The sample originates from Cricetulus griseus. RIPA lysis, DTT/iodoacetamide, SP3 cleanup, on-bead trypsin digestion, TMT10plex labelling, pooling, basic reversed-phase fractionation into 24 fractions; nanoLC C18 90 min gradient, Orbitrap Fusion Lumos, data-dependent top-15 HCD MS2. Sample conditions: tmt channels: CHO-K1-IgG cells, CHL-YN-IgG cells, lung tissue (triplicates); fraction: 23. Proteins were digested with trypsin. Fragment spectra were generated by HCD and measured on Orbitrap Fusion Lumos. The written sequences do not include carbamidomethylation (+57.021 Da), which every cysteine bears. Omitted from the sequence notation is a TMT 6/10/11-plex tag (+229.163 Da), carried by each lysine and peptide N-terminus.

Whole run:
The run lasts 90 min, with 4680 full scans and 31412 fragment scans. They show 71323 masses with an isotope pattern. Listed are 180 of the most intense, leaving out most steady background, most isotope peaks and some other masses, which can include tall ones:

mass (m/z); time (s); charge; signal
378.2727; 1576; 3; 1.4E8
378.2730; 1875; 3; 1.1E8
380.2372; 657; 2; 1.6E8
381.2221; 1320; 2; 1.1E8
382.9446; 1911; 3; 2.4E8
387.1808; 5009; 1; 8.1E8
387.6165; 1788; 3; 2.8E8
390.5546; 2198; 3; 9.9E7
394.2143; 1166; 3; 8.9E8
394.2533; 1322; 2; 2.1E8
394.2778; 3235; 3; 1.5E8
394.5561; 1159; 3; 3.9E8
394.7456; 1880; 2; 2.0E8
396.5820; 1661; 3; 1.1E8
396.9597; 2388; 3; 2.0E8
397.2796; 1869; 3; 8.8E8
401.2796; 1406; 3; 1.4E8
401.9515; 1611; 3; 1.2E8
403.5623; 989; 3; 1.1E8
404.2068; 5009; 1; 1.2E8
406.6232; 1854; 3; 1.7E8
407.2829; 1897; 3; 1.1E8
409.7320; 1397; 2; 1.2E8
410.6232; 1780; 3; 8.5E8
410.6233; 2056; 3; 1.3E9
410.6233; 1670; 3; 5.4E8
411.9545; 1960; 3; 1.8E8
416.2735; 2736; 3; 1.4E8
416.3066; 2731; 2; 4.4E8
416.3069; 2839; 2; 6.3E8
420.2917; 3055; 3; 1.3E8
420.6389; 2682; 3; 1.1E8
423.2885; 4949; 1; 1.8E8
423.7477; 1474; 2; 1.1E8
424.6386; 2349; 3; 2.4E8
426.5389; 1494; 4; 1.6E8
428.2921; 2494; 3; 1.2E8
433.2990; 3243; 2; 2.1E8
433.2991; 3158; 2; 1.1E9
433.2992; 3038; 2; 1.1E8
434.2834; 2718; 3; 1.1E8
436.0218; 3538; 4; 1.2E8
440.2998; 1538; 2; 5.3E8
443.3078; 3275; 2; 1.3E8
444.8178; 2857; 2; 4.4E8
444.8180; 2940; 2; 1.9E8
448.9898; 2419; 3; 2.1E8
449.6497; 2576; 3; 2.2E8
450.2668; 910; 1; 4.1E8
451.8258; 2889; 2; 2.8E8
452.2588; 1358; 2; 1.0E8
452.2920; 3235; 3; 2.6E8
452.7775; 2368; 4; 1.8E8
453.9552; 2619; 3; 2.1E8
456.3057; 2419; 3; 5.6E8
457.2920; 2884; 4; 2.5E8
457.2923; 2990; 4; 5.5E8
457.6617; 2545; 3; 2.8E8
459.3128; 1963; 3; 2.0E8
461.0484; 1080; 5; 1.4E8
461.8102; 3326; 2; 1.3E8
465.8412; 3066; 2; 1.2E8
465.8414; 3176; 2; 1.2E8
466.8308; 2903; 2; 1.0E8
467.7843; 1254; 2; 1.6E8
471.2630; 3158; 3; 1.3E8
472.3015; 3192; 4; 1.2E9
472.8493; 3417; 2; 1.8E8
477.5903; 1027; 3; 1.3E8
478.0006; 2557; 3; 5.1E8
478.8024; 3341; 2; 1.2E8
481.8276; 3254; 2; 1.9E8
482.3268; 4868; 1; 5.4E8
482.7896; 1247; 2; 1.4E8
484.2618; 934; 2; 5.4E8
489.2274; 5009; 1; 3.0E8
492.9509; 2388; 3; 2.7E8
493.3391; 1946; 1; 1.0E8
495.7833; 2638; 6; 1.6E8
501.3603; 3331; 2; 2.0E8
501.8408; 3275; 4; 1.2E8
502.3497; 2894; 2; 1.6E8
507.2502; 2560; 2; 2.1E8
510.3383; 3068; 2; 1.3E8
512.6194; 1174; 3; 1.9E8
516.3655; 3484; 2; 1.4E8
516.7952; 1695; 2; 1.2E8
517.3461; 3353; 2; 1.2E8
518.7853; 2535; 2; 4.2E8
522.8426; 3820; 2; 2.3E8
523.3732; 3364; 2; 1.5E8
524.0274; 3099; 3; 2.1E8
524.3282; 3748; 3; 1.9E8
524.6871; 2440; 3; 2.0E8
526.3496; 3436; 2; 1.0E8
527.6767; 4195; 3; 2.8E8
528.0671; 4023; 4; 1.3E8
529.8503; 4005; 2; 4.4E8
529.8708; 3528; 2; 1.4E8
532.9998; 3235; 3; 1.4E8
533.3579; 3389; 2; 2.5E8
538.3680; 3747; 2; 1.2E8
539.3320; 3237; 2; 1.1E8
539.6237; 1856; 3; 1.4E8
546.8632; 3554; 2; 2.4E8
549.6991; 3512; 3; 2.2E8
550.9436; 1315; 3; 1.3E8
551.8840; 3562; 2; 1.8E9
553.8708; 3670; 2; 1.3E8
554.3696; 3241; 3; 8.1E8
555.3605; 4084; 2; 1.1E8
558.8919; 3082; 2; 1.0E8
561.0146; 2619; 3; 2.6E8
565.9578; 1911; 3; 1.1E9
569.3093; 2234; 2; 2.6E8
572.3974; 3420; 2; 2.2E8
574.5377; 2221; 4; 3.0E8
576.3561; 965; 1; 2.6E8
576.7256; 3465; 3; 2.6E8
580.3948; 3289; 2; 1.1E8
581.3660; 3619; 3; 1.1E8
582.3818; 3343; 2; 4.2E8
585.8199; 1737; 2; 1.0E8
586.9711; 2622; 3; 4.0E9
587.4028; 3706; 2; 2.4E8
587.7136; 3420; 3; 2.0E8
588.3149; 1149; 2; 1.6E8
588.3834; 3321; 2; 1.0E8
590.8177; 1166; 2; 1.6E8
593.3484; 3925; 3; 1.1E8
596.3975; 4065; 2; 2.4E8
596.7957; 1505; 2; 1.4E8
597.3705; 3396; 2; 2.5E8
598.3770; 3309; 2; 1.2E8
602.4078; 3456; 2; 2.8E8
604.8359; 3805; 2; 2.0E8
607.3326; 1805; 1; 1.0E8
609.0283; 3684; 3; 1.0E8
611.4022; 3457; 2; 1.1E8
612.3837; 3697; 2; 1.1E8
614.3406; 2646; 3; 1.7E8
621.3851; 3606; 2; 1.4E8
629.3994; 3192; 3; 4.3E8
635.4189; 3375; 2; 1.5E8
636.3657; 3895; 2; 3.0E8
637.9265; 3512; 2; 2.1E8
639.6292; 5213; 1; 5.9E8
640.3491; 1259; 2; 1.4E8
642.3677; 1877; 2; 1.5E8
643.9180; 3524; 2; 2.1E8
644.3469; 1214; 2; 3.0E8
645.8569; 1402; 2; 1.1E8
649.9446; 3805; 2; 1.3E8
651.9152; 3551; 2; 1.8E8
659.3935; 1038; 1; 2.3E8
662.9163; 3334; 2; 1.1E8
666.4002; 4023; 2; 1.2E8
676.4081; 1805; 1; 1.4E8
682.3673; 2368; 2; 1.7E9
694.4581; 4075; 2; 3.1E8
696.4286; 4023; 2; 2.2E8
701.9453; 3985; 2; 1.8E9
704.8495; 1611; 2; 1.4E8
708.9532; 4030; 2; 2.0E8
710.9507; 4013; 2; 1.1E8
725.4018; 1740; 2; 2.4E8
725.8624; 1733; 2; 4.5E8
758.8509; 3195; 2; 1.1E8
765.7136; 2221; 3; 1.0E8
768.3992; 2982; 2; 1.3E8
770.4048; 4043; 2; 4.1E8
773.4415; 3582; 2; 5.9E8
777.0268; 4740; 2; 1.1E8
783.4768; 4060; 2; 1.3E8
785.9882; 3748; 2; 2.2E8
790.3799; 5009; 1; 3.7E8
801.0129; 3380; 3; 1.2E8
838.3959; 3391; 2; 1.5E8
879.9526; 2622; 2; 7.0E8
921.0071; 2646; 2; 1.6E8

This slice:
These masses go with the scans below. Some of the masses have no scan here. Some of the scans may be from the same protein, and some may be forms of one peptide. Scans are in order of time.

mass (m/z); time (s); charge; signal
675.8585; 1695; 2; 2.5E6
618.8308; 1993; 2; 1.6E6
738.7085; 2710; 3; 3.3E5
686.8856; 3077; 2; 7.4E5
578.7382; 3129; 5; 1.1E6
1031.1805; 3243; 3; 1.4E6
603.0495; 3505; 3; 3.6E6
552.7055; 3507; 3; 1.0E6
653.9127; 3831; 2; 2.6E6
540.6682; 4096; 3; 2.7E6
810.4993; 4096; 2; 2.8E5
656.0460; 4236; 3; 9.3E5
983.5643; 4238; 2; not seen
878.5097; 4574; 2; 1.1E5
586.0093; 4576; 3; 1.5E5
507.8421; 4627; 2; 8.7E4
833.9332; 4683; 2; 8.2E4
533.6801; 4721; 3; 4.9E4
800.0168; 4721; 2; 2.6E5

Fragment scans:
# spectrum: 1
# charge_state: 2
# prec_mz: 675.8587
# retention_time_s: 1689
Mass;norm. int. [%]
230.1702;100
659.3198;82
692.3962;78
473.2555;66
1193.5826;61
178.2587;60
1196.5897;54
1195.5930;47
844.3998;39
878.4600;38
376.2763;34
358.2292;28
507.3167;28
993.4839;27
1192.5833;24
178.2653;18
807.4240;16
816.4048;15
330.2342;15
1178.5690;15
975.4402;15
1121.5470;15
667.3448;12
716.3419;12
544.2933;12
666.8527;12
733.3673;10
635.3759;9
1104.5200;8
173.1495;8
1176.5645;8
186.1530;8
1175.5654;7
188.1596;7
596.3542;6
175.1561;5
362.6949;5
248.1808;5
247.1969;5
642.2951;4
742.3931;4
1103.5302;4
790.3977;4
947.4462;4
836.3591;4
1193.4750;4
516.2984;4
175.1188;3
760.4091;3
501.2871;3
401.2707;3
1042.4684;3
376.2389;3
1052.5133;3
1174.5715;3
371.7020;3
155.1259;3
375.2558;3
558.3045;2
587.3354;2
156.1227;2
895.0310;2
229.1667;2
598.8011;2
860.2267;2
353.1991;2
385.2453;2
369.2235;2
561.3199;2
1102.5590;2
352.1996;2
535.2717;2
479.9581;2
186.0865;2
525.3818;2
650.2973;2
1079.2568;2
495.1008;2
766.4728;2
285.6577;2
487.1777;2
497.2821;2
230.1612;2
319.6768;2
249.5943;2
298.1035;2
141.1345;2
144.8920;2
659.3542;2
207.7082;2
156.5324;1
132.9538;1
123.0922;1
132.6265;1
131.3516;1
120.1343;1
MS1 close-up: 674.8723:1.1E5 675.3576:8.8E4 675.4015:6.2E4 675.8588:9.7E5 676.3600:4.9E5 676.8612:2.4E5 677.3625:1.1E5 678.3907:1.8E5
Match: QDADGQMK (very strong)
From: Rho-associated protein kinase (Rock2, A0A8C2MBP2)
Fragment assignments: 186.0865: int(GQ), 230.1702: whole tag, 330.2342: a1, 358.2292: b1, 376.2763: y1, 473.2555: b2, 507.3167: y2, 516.2984: a3, 544.2933: b3, 635.3759: y3, 642.2951: b4-NH3, 659.3198: b4, 666.8527: prec-H2O++, 667.3448: prec-NH3++, 692.3962: y4, 716.3419: b5, 790.3977: y5-NH3, 807.4240: y5, 816.4048: a6, 844.3998: b6, 878.4600: y6, 947.4462: a7, 975.4402: b7, 993.4839: y7

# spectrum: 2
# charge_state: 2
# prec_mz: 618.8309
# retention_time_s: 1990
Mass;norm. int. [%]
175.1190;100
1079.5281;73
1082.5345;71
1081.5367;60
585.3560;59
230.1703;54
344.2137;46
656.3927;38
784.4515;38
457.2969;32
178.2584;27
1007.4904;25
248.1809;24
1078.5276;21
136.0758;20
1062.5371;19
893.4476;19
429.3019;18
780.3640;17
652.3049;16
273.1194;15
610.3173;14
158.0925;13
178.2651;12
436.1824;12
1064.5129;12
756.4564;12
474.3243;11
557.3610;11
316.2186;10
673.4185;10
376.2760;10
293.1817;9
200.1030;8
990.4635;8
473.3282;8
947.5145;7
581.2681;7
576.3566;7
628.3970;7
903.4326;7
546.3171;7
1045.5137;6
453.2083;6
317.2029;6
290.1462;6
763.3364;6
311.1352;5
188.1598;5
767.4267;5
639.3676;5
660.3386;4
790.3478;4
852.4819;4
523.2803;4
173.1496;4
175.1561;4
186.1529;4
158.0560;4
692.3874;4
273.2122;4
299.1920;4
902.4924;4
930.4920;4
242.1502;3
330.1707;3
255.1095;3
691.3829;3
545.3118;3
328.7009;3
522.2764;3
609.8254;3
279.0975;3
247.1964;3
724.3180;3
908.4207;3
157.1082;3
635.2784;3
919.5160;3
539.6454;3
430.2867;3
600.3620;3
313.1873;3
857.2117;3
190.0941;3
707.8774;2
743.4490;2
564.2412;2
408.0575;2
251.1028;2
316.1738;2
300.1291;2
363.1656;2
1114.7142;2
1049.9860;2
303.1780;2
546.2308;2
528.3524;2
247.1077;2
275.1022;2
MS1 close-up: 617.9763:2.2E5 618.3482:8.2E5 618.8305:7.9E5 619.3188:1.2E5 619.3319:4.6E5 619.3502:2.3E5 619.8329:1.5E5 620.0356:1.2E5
Match: NLQAQYDR (very strong)
From: Vacuolar protein sorting-associated protein 33B (Vps33b, A0A9J7JHU1)
Fragment assignments: 136.0758: Imm-Y, 157.1082: y1-H2O, 158.0925: y1-NH3, 175.1190: y1, 200.1030: int(QA), 230.1703: whole tag, 242.1502: int(LQ), 251.1028: int(YD-CO), 273.1194: y2-NH3, 279.0975: int(YD), 290.1462: y2, 313.1873: int(LQA), 316.2186: a1, 344.2137: b1, 363.1656: int(AQY), 429.3019: a2, 436.1824: y3-NH3, 453.2083: y3, 457.2969: b2, 557.3610: a3, 564.2412: y4-NH3, 581.2681: y4, 585.3560: b3, 609.8254: prec-H2O++, 610.3173: prec-NH3++, 628.3970: a4, 635.2784: y5-NH3, 639.3676: b4-NH3, 652.3049: y5, 656.3927: b4, 756.4564: a5, 763.3364: y6-NH3, 767.4267: b5-NH3, 780.3640: y6, 784.4515: b5, 893.4476: y7, 919.5160: a6, 930.4920: b6-NH3, 947.5145: b6, 1045.5137: b7-NH3, 1062.5371: b7

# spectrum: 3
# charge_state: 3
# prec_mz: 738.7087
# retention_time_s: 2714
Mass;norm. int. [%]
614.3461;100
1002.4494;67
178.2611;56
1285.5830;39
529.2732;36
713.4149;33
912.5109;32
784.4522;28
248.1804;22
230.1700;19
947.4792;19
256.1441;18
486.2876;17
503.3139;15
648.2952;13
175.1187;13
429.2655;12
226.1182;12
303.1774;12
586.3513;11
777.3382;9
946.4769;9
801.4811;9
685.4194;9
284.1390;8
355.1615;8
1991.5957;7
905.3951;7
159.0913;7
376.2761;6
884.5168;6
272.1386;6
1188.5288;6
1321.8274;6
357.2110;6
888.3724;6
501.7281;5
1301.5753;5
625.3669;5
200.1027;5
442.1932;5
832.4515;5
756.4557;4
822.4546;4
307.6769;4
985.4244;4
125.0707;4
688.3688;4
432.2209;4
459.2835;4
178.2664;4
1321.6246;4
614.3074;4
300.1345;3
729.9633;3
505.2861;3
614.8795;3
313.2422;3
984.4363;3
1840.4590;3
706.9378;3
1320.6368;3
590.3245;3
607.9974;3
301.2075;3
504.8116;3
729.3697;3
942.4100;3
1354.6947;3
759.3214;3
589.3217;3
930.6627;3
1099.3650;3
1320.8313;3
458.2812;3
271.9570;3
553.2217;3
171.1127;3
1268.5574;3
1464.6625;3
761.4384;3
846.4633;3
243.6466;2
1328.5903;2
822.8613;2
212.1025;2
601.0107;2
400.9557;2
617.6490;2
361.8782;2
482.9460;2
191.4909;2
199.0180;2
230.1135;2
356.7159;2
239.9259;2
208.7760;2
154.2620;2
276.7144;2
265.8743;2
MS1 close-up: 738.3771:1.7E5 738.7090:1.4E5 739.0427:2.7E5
Match: no reliable match

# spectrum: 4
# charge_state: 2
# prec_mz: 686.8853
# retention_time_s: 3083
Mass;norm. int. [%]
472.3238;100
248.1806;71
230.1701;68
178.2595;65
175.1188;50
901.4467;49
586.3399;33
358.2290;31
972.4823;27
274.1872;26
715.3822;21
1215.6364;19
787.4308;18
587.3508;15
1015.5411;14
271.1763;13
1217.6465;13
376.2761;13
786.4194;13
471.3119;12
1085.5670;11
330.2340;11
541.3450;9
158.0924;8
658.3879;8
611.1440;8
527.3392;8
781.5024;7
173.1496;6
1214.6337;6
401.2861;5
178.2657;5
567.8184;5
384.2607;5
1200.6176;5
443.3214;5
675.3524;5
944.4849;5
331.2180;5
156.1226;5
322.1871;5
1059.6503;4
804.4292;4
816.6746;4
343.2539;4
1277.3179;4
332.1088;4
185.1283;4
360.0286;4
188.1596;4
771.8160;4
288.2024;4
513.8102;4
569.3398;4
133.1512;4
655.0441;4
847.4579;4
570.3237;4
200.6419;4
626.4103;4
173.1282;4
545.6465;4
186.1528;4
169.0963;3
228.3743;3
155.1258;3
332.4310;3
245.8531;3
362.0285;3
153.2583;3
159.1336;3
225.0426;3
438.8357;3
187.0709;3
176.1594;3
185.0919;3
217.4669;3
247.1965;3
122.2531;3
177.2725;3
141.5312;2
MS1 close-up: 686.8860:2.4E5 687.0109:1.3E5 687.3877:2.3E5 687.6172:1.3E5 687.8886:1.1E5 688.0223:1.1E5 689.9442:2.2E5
Match: QLDEAN(deam)ALLR (very strong)
From: Rho-associated protein kinase (Rock2, A0A8C2MBP2)
Fragment assignments: 158.0924: y1-NH3, 175.1188: y1, 185.1283: int(AL), 187.0709: int(AN(deam)), 230.1701: whole tag, 271.1763: y2-NH3, 288.2024: y2, 330.2340: a1, 358.2290: b1, 384.2607: y3-NH3, 401.2861: y3, 443.3214: a2, 471.3119: b2, 472.3238: y4, 570.3237: y5-NH3, 586.3399: b3, 587.3508: y5, 658.3879: y6, 715.3822: b4, 786.4194: b5, 787.4308: y7, 901.4467: b6, 944.4849: a7, 972.4823: b7, 1015.5411: y9, 1085.5670: b8

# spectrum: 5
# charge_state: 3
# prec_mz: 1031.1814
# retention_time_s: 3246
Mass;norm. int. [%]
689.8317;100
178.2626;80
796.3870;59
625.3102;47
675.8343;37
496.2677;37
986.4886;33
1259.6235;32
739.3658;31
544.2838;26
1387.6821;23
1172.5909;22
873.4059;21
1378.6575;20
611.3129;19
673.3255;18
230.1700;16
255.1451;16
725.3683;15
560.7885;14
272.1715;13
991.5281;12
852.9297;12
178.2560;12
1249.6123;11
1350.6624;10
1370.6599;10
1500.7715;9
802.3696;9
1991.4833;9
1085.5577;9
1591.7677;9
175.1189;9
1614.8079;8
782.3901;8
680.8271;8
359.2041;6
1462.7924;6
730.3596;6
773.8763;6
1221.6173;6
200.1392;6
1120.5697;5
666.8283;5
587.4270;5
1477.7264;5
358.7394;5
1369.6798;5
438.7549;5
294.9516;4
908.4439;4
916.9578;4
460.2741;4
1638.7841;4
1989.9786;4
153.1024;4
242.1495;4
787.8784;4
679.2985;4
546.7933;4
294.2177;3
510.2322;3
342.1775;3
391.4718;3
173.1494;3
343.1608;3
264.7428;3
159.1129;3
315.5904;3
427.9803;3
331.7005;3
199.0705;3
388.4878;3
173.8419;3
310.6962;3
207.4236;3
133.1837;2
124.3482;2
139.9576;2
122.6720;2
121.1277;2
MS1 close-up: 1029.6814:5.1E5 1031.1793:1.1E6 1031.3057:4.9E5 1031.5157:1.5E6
Match: KECDEEEVNIQSSVLAEEGQSPR (very strong)
From: Utrophin (Utrn, A0A8C2MXZ2)
Fragment assignments: 175.1189: y1, 230.1700: whole tag, 242.1495: int(IQ), 255.1451: y2-NH3, 272.1715: y2, 294.2177: b1++, 342.1775: y3-NH3, 343.1608: int(EVN), 358.7394: b2++, 359.2041: y3, 438.7549: b3++, 496.2677: b4++, 544.2838: y5, 560.7885: b5++, 587.4270: b1, 625.3102: b6++, 673.3255: y6, 680.8271: b7-H2O++, 689.8317: b7++, 730.3596: b8-H2O++, 739.3658: b8++, 787.8784: b9-NH3++, 796.3870: b9++, 802.3696: y7, 852.9297: b10++, 873.4059: y8, 908.4439: b11-NH3++, 916.9578: b11++, 986.4886: y9, 991.5281: b4, 1085.5577: y10, 1120.5697: b5, 1172.5909: y11, 1221.6173: a6, 1249.6123: b6, 1259.6235: y12, 1350.6624: a7, 1369.6798: y13-H2O, 1370.6599: y13-NH3, 1378.6575: b7, 1387.6821: y13, 1477.7264: b8, 1500.7715: y14, 1591.7677: b9, 1614.8079: y15

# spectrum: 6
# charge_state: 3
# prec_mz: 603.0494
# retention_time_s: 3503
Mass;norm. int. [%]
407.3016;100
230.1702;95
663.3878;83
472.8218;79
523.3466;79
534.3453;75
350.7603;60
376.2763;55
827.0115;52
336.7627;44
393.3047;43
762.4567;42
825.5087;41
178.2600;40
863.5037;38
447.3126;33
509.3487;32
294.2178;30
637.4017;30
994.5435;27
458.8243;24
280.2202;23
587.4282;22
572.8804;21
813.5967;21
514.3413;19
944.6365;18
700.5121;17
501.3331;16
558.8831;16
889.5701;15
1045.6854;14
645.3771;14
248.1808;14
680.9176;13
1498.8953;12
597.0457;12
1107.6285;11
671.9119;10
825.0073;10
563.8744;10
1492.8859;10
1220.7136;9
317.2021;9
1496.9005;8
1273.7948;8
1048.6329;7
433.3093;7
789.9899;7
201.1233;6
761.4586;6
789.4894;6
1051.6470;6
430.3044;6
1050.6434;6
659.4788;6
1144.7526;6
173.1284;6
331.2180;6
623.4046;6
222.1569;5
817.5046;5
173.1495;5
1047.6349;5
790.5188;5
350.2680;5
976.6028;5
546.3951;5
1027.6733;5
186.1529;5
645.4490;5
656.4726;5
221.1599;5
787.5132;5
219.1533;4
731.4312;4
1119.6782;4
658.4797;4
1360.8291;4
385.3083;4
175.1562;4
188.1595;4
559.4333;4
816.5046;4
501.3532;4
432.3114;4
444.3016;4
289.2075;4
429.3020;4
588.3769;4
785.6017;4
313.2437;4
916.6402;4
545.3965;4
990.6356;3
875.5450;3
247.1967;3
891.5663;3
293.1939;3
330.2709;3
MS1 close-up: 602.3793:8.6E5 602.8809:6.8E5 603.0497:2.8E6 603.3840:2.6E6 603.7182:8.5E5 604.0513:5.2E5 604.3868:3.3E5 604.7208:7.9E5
Match: KLLMTVESAK (very strong)
From: protein-histidine N-methyltransferase (Setd3, G3HIW3)
Fragment assignments: 173.1284: int(TV-CO), 201.1233: int(TV), 230.1702: whole tag, 294.2178: b1++, 350.7603: b2++, 376.2763: y1, 407.3016: b3++, 429.3020: y2-H2O, 447.3126: y2, 472.8218: b4++, 514.3413: b5-H2O++, 523.3466: b5++, 534.3453: y3, 559.4333: a1, 563.8744: b6-H2O++, 572.8804: b6++, 587.4282: b1, 597.0457: prec-H2O+++, 637.4017: b7++, 645.3771: y4-H2O, 663.3878: y4, 671.9119: b8-H2O++, 680.9176: b8++, 700.5121: b2, 762.4567: y5, 785.6017: a3, 813.5967: b3, 863.5037: y6, 916.6402: a4, 944.6365: b4, 994.5435: y7, 1027.6733: b5-H2O, 1045.6854: b5, 1107.6285: y8, 1144.7526: b6, 1220.7136: y9, 1273.7948: b7, 1360.8291: b8

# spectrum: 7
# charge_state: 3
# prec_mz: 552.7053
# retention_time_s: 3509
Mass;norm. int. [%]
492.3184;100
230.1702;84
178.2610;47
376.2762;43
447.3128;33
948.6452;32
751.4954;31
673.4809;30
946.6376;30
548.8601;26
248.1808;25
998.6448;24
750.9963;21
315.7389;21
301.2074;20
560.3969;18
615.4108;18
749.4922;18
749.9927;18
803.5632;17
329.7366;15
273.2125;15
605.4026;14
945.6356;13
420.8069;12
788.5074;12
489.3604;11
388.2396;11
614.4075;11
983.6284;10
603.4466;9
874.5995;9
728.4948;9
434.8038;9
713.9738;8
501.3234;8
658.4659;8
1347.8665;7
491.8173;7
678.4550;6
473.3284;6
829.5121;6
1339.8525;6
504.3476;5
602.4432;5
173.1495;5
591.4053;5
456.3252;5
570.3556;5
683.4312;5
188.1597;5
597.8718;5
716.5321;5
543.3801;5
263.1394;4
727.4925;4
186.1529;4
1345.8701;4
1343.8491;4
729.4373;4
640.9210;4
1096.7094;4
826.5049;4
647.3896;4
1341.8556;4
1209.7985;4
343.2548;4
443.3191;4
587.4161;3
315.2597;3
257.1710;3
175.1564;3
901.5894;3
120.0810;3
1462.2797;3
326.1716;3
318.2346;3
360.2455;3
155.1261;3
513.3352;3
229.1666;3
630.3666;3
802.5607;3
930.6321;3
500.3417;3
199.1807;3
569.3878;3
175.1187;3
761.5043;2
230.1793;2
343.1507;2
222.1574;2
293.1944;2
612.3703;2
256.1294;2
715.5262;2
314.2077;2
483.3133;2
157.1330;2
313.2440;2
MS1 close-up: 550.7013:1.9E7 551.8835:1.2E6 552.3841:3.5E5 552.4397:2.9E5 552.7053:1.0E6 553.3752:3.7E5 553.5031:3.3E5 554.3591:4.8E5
Match: AKPIDLLAK (very strong)
From: Splicing factor Cactin (A0A8C2MZZ2)
Fragment assignments: 230.1702: whole tag, 273.2125: a1, 301.2074: b1, 326.1716: int(PID), 329.7366: b2++, 376.2762: y1, 434.8038: b4++, 447.3128: y2, 483.3133: b5-H2O++, 492.3184: b5++, 548.8601: b6++, 560.3969: y3, 605.4026: b7++, 640.9210: b8++, 658.4659: b2, 673.4809: y4, 678.4550: y8++, 683.4312: int(KPID), 788.5074: y5, 901.5894: y6, 983.6284: b5, 998.6448: y7, 1096.7094: b6, 1209.7985: b7

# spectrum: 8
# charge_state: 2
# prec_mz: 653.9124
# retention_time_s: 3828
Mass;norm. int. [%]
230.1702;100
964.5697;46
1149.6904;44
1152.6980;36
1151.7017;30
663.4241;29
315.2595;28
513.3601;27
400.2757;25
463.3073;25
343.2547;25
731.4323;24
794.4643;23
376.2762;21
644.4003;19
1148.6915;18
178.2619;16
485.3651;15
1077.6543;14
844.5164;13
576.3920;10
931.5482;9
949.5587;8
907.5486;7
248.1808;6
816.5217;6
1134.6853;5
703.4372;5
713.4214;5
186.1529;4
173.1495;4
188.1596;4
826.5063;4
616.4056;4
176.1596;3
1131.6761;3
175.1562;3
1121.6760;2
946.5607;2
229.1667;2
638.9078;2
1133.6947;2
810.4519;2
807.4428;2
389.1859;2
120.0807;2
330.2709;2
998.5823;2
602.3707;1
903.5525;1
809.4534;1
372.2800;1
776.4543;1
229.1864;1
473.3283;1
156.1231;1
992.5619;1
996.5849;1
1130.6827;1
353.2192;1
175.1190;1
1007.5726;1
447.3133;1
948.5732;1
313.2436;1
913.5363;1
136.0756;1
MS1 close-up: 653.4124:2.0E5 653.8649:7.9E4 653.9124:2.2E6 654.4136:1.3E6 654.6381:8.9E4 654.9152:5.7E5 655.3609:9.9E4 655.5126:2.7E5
Match: IGLMSLSK (very strong)
From: Utrophin (Utrn, A0A8C2MXZ2)
Fragment assignments: 230.1702: whole tag, 315.2595: a1, 343.2547: b1, 372.2800: a2, 376.2762: y1, 389.1859: int(GLMS), 400.2757: b2, 463.3073: y2, 485.3651: a3, 513.3601: b3, 576.3920: y3, 616.4056: a4, 644.4003: b4, 663.4241: y4, 703.4372: a5, 713.4214: b5-H2O, 731.4323: b5, 776.4543: y5-H2O, 794.4643: y5, 816.5217: a6, 826.5063: b6-H2O, 844.5164: b6, 903.5525: a7, 907.5486: y6, 913.5363: b7-H2O, 931.5482: b7, 946.5607: y7-H2O, 964.5697: y7

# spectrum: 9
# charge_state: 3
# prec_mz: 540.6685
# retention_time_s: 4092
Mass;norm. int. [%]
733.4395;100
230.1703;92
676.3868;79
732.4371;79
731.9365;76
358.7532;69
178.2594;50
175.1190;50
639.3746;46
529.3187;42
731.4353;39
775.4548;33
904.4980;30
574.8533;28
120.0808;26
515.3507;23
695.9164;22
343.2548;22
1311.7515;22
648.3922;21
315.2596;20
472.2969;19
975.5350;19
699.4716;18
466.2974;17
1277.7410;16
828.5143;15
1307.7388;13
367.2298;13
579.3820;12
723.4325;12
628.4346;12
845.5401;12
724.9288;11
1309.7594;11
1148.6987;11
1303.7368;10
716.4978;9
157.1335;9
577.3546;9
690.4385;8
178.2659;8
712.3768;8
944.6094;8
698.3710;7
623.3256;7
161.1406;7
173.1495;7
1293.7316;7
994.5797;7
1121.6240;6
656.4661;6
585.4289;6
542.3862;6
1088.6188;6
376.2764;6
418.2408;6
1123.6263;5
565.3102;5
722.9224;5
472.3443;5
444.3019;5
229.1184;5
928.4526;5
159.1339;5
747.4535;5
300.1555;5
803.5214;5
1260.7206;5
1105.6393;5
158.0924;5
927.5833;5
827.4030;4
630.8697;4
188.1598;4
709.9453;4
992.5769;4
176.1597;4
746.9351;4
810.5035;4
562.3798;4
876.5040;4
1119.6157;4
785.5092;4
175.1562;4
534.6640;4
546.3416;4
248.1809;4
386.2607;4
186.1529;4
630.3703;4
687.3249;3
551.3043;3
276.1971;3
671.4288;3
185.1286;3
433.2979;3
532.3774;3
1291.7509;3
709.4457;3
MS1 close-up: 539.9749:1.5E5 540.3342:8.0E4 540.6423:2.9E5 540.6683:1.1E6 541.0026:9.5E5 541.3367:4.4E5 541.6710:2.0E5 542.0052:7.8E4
Match: IEGFVEALKR (very strong)
From: Translation initiation factor eIF2B subunit beta (Eif2b2, A0A8C2MKR7)
Fragment assignments: 120.0808: Imm-F, 157.1335: int(AL-CO), 158.0924: y1-NH3, 175.1190: y1, 185.1286: int(AL), 229.1184: int(VE), 230.1703: whole tag, 300.1555: int(VEA), 315.2596: a1, 343.2548: b1, 358.7532: y4++, 444.3019: a2, 472.2969: b2, 515.3507: y2-NH3, 529.3187: b3, 532.3774: y2, 534.6640: prec-H2O+++, 542.3862: int(ALK), 546.3416: y7++, 574.8533: y8++, 628.4346: y3-NH3, 630.3703: y9-H2O++, 630.8697: y9-H2O++ isotope, 639.3746: y9++, 648.3922: a4, 671.4288: int(EALK), 676.3868: b4, 699.4716: y4-NH3, 716.4978: y4, 775.4548: b5, 810.5035: prec++, 828.5143: y5-NH3, 845.5401: y5, 876.5040: a6, 904.4980: b6, 927.5833: y6-NH3, 944.6094: y6, 975.5350: b7, 1088.6188: b8, 1148.6987: y8, 1260.7206: y9-NH3, 1277.7410: y9

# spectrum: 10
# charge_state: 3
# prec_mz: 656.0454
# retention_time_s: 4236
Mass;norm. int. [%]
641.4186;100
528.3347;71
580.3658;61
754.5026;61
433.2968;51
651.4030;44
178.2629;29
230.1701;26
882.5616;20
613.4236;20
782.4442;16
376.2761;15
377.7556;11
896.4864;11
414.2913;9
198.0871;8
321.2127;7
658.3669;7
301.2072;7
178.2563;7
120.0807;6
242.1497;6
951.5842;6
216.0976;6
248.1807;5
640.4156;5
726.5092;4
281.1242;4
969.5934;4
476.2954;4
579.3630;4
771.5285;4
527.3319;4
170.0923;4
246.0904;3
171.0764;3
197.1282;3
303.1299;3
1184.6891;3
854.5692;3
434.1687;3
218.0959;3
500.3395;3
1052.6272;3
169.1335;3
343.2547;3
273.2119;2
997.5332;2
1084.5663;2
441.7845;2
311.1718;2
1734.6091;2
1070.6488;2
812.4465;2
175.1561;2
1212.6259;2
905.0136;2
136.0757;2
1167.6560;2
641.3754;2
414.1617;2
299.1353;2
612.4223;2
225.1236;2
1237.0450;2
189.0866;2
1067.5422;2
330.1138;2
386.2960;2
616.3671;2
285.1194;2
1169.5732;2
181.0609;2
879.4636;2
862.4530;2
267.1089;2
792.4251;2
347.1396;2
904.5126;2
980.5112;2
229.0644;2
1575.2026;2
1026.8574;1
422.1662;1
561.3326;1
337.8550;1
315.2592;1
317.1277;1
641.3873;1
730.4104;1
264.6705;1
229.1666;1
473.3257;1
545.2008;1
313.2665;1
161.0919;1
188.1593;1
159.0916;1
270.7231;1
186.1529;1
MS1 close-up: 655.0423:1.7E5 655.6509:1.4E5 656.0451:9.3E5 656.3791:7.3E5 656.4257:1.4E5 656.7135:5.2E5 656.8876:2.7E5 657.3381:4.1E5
Match: ALNILQSTNMAFGK (very strong)
From: Activator 1 subunit 5 (I79_001208, G3GU57)
Fragment assignments: 120.0807: Imm-F, 161.0919: int(ST-CO), 171.0764: int(ST-H2O), 189.0866: int(ST), 198.0871: int(QS-H2O), 216.0976: int(QS), 218.0959: int(NM-CO), 230.1701: whole tag, 242.1497: int(LQ), 246.0904: int(NM), 273.2119: a1, 285.1194: int(STN-H2O), 301.2072: b1, 303.1299: int(STN), 317.1277: int(NMA), 347.1396: int(TNM), 376.2761: y1, 386.2960: a2, 414.2913: b2, 433.2968: y2, 434.1687: int(STNM), 500.3395: a3, 528.3347: b3, 580.3658: y3, 613.4236: a4, 641.4186: b4, 651.4030: y4, 726.5092: a5, 754.5026: b5, 782.4442: y5, 854.5692: a6, 879.4636: y6-NH3, 882.5616: b6, 896.4864: y6, 951.5842: b7-H2O, 969.5934: b7, 980.5112: y7-NH3, 997.5332: y7, 1052.6272: b8-H2O, 1067.5422: y8-NH3, 1070.6488: b8, 1084.5663: y8, 1167.6560: b9-NH3, 1184.6891: b9, 1212.6259: y9

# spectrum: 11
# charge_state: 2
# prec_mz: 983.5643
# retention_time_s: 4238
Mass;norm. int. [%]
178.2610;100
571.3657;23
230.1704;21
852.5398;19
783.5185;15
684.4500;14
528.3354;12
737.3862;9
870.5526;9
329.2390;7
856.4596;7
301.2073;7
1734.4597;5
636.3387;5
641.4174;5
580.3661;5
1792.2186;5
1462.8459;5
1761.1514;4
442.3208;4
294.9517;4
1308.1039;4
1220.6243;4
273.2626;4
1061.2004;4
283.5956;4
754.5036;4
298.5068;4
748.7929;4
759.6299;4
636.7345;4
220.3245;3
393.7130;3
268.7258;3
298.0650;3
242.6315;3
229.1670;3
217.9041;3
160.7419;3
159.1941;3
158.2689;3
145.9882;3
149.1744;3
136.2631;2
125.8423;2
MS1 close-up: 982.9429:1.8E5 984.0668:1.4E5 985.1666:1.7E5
Same neutral mass as scan 10, in a different charge state and at about the same time. Shared peaks include scan 10's b1, b3, b4, b5 and y3.
Match: ALNILQSTNMAFGK (strong)
From: Activator 1 subunit 5 (I79_001208, G3GU57)
Fragment assignments: 230.1704: whole tag, 301.2073: b1, 528.3354: b3, 580.3661: y3, 641.4174: b4, 754.5036: b5

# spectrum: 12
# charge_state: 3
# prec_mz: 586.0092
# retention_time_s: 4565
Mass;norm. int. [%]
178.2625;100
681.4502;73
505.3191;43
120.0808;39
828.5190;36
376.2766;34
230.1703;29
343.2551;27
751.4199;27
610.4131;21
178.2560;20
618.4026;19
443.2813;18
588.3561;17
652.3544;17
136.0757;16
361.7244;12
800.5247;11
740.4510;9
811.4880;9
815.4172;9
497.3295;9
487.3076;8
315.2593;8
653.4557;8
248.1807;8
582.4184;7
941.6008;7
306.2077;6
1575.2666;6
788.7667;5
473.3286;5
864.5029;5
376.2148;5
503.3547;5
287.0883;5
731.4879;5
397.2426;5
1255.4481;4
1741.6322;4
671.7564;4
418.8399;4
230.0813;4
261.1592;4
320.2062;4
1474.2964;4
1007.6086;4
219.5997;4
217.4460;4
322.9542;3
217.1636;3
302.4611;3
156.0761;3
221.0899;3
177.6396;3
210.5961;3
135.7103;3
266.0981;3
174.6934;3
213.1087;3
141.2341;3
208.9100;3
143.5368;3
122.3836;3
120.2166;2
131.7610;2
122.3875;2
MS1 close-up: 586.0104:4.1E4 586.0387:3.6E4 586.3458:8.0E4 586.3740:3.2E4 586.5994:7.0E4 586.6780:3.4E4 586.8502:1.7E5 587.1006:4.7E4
Match: LPGLAFLYM(ox)EK (very strong)
From: Prolargin (Prelp, G3HQC5)
Fragment assignments: 120.0808: Imm-F, 136.0757: Imm-Y, 230.1703: whole tag, 261.1592: int(FL), 315.2593: a1, 343.2551: b1, 376.2766: y1, 487.3076: y2-H2O, 497.3295: b3, 505.3191: y2, 582.4184: a4, 588.3561: y3-CH4SO, 610.4131: b4, 652.3544: y3, 653.4557: a5, 681.4502: b5, 751.4199: y4-CH4SO, 800.5247: a6, 815.4172: y4, 828.5190: b6, 864.5029: y5-CH4SO, 941.6008: b7

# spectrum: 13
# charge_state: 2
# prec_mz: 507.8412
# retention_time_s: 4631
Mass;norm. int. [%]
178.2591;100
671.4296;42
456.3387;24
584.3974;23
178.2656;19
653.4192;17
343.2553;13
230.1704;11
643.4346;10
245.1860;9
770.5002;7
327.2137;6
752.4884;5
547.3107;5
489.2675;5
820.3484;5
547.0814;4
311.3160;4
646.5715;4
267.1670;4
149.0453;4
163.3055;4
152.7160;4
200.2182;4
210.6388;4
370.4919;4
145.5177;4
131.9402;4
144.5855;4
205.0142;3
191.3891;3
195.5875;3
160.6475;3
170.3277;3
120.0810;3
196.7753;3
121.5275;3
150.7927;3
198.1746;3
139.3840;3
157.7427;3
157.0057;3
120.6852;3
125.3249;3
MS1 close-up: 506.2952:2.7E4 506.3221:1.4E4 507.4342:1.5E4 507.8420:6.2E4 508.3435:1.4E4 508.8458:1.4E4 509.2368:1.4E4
Match: LLQSVII (moderate)
From: Prolargin (Prelp, G3HQC5), if the peptide is right
Fragment assignments: 230.1704: whole tag, 245.1860: y2, 343.2553: b1, 456.3387: b2, 584.3974: b3, 643.4346: a4, 653.4192: b4-H2O, 671.4296: b4, 752.4884: b5-H2O, 770.5002: b5

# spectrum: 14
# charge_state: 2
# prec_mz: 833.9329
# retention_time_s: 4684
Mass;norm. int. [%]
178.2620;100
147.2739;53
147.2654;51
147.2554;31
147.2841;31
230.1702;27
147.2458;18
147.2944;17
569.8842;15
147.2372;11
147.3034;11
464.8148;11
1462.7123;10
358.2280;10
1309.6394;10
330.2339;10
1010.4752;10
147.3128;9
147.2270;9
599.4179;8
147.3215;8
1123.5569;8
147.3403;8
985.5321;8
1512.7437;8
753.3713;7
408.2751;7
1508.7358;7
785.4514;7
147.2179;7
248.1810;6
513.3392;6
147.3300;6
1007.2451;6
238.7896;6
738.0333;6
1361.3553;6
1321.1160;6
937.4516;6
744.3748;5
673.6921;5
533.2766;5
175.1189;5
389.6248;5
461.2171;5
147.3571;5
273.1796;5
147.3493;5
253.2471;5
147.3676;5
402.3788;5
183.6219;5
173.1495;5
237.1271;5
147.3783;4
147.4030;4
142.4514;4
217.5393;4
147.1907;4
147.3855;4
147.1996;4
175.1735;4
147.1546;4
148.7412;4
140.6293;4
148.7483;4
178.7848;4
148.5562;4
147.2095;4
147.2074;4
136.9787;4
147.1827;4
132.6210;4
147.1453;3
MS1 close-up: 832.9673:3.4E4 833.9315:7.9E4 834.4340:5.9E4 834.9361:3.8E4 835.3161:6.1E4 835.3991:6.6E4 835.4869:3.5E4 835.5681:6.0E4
Match: QWLQEAMSAAFR (strong)
From: Hsp70-binding protein 1 (LOC113837251, A0A3L7H5B7)
Fragment assignments: 175.1189: y1, 230.1702: whole tag, 330.2339: a1, 358.2280: b1, 753.3713: y7, 785.4514: b4, 985.5321: b6, 1010.4752: y9, 1123.5569: y10, 1309.6394: y11

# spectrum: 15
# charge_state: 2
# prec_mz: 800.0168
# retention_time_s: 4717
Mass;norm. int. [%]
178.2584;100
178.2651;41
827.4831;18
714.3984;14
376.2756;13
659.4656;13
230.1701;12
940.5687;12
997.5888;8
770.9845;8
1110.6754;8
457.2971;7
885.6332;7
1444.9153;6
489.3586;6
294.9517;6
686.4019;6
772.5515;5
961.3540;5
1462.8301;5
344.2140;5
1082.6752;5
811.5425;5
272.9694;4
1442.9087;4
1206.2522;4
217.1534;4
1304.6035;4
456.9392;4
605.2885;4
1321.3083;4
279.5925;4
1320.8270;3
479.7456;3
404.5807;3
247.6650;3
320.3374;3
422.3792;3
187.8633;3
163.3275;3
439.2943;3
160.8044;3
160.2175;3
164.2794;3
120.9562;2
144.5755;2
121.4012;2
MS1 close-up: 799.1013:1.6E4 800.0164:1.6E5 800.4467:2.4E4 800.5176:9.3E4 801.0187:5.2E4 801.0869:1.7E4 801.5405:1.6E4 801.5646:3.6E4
Match: GGIQELIGLIK (very strong)
From: Replication factor C subunit 1 (Rfc1, A0A9J7F3Q5)
Fragment assignments: 230.1701: whole tag, 344.2140: b2, 376.2756: y1, 457.2971: b3, 489.3586: y2, 659.4656: y4, 686.4019: a5, 714.3984: b5, 772.5515: y5, 827.4831: b6, 885.6332: y6, 940.5687: b7, 997.5888: b8, 1082.6752: a9, 1110.6754: b9

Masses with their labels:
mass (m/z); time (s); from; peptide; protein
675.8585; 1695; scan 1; QDADGQMK; Rock2
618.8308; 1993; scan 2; NLQAQYDR; Vps33b
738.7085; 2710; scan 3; no label; -
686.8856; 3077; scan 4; QLDEAN(deam)ALLR; Rock2
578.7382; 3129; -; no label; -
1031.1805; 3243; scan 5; KECDEEEVNIQSSVLAEEGQSPR; Utrn
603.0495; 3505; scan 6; KLLMTVESAK; Setd3
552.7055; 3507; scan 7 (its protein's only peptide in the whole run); AKPIDLLAK; Splicing factor Cactin (A0A8C2MZZ2) (rests on one peptide)
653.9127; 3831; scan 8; IGLMSLSK; Utrn
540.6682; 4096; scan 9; IEGFVEALKR; Eif2b2
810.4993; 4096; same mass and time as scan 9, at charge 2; IEGFVEALKR; Eif2b2
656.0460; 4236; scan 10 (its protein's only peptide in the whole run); ALNILQSTNMAFGK; Activator 1 subunit 5 (G3GU57) (rests on one peptide)
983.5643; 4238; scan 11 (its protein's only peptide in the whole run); ALNILQSTNMAFGK; Activator 1 subunit 5 (G3GU57) (rests on one peptide)
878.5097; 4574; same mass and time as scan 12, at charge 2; LPGLAFLYM(ox)EK; Prelp
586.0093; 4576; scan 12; LPGLAFLYM(ox)EK; Prelp
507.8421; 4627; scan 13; LLQSVII (uncertain); Prelp, if the peptide is right
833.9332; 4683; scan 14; QWLQEAMSAAFR; Hsp70-binding protein 1 (A0A3L7H5B7)
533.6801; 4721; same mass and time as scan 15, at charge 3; GGIQELIGLIK; Rfc1
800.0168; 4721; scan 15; GGIQELIGLIK; Rfc1

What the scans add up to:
- Scans 1 and 4: 2 peptides of Rho-associated protein kinase (Rock2, A0A8C2MBP2). These scans cover residues 563-572 and 853-860 of its 1388 residues.
- Scans 5 and 8: 2 peptides of Utrophin (Utrn, A0A8C2MXZ2). These scans cover residues 275-297 and 2956-2963 of its 3430 residues.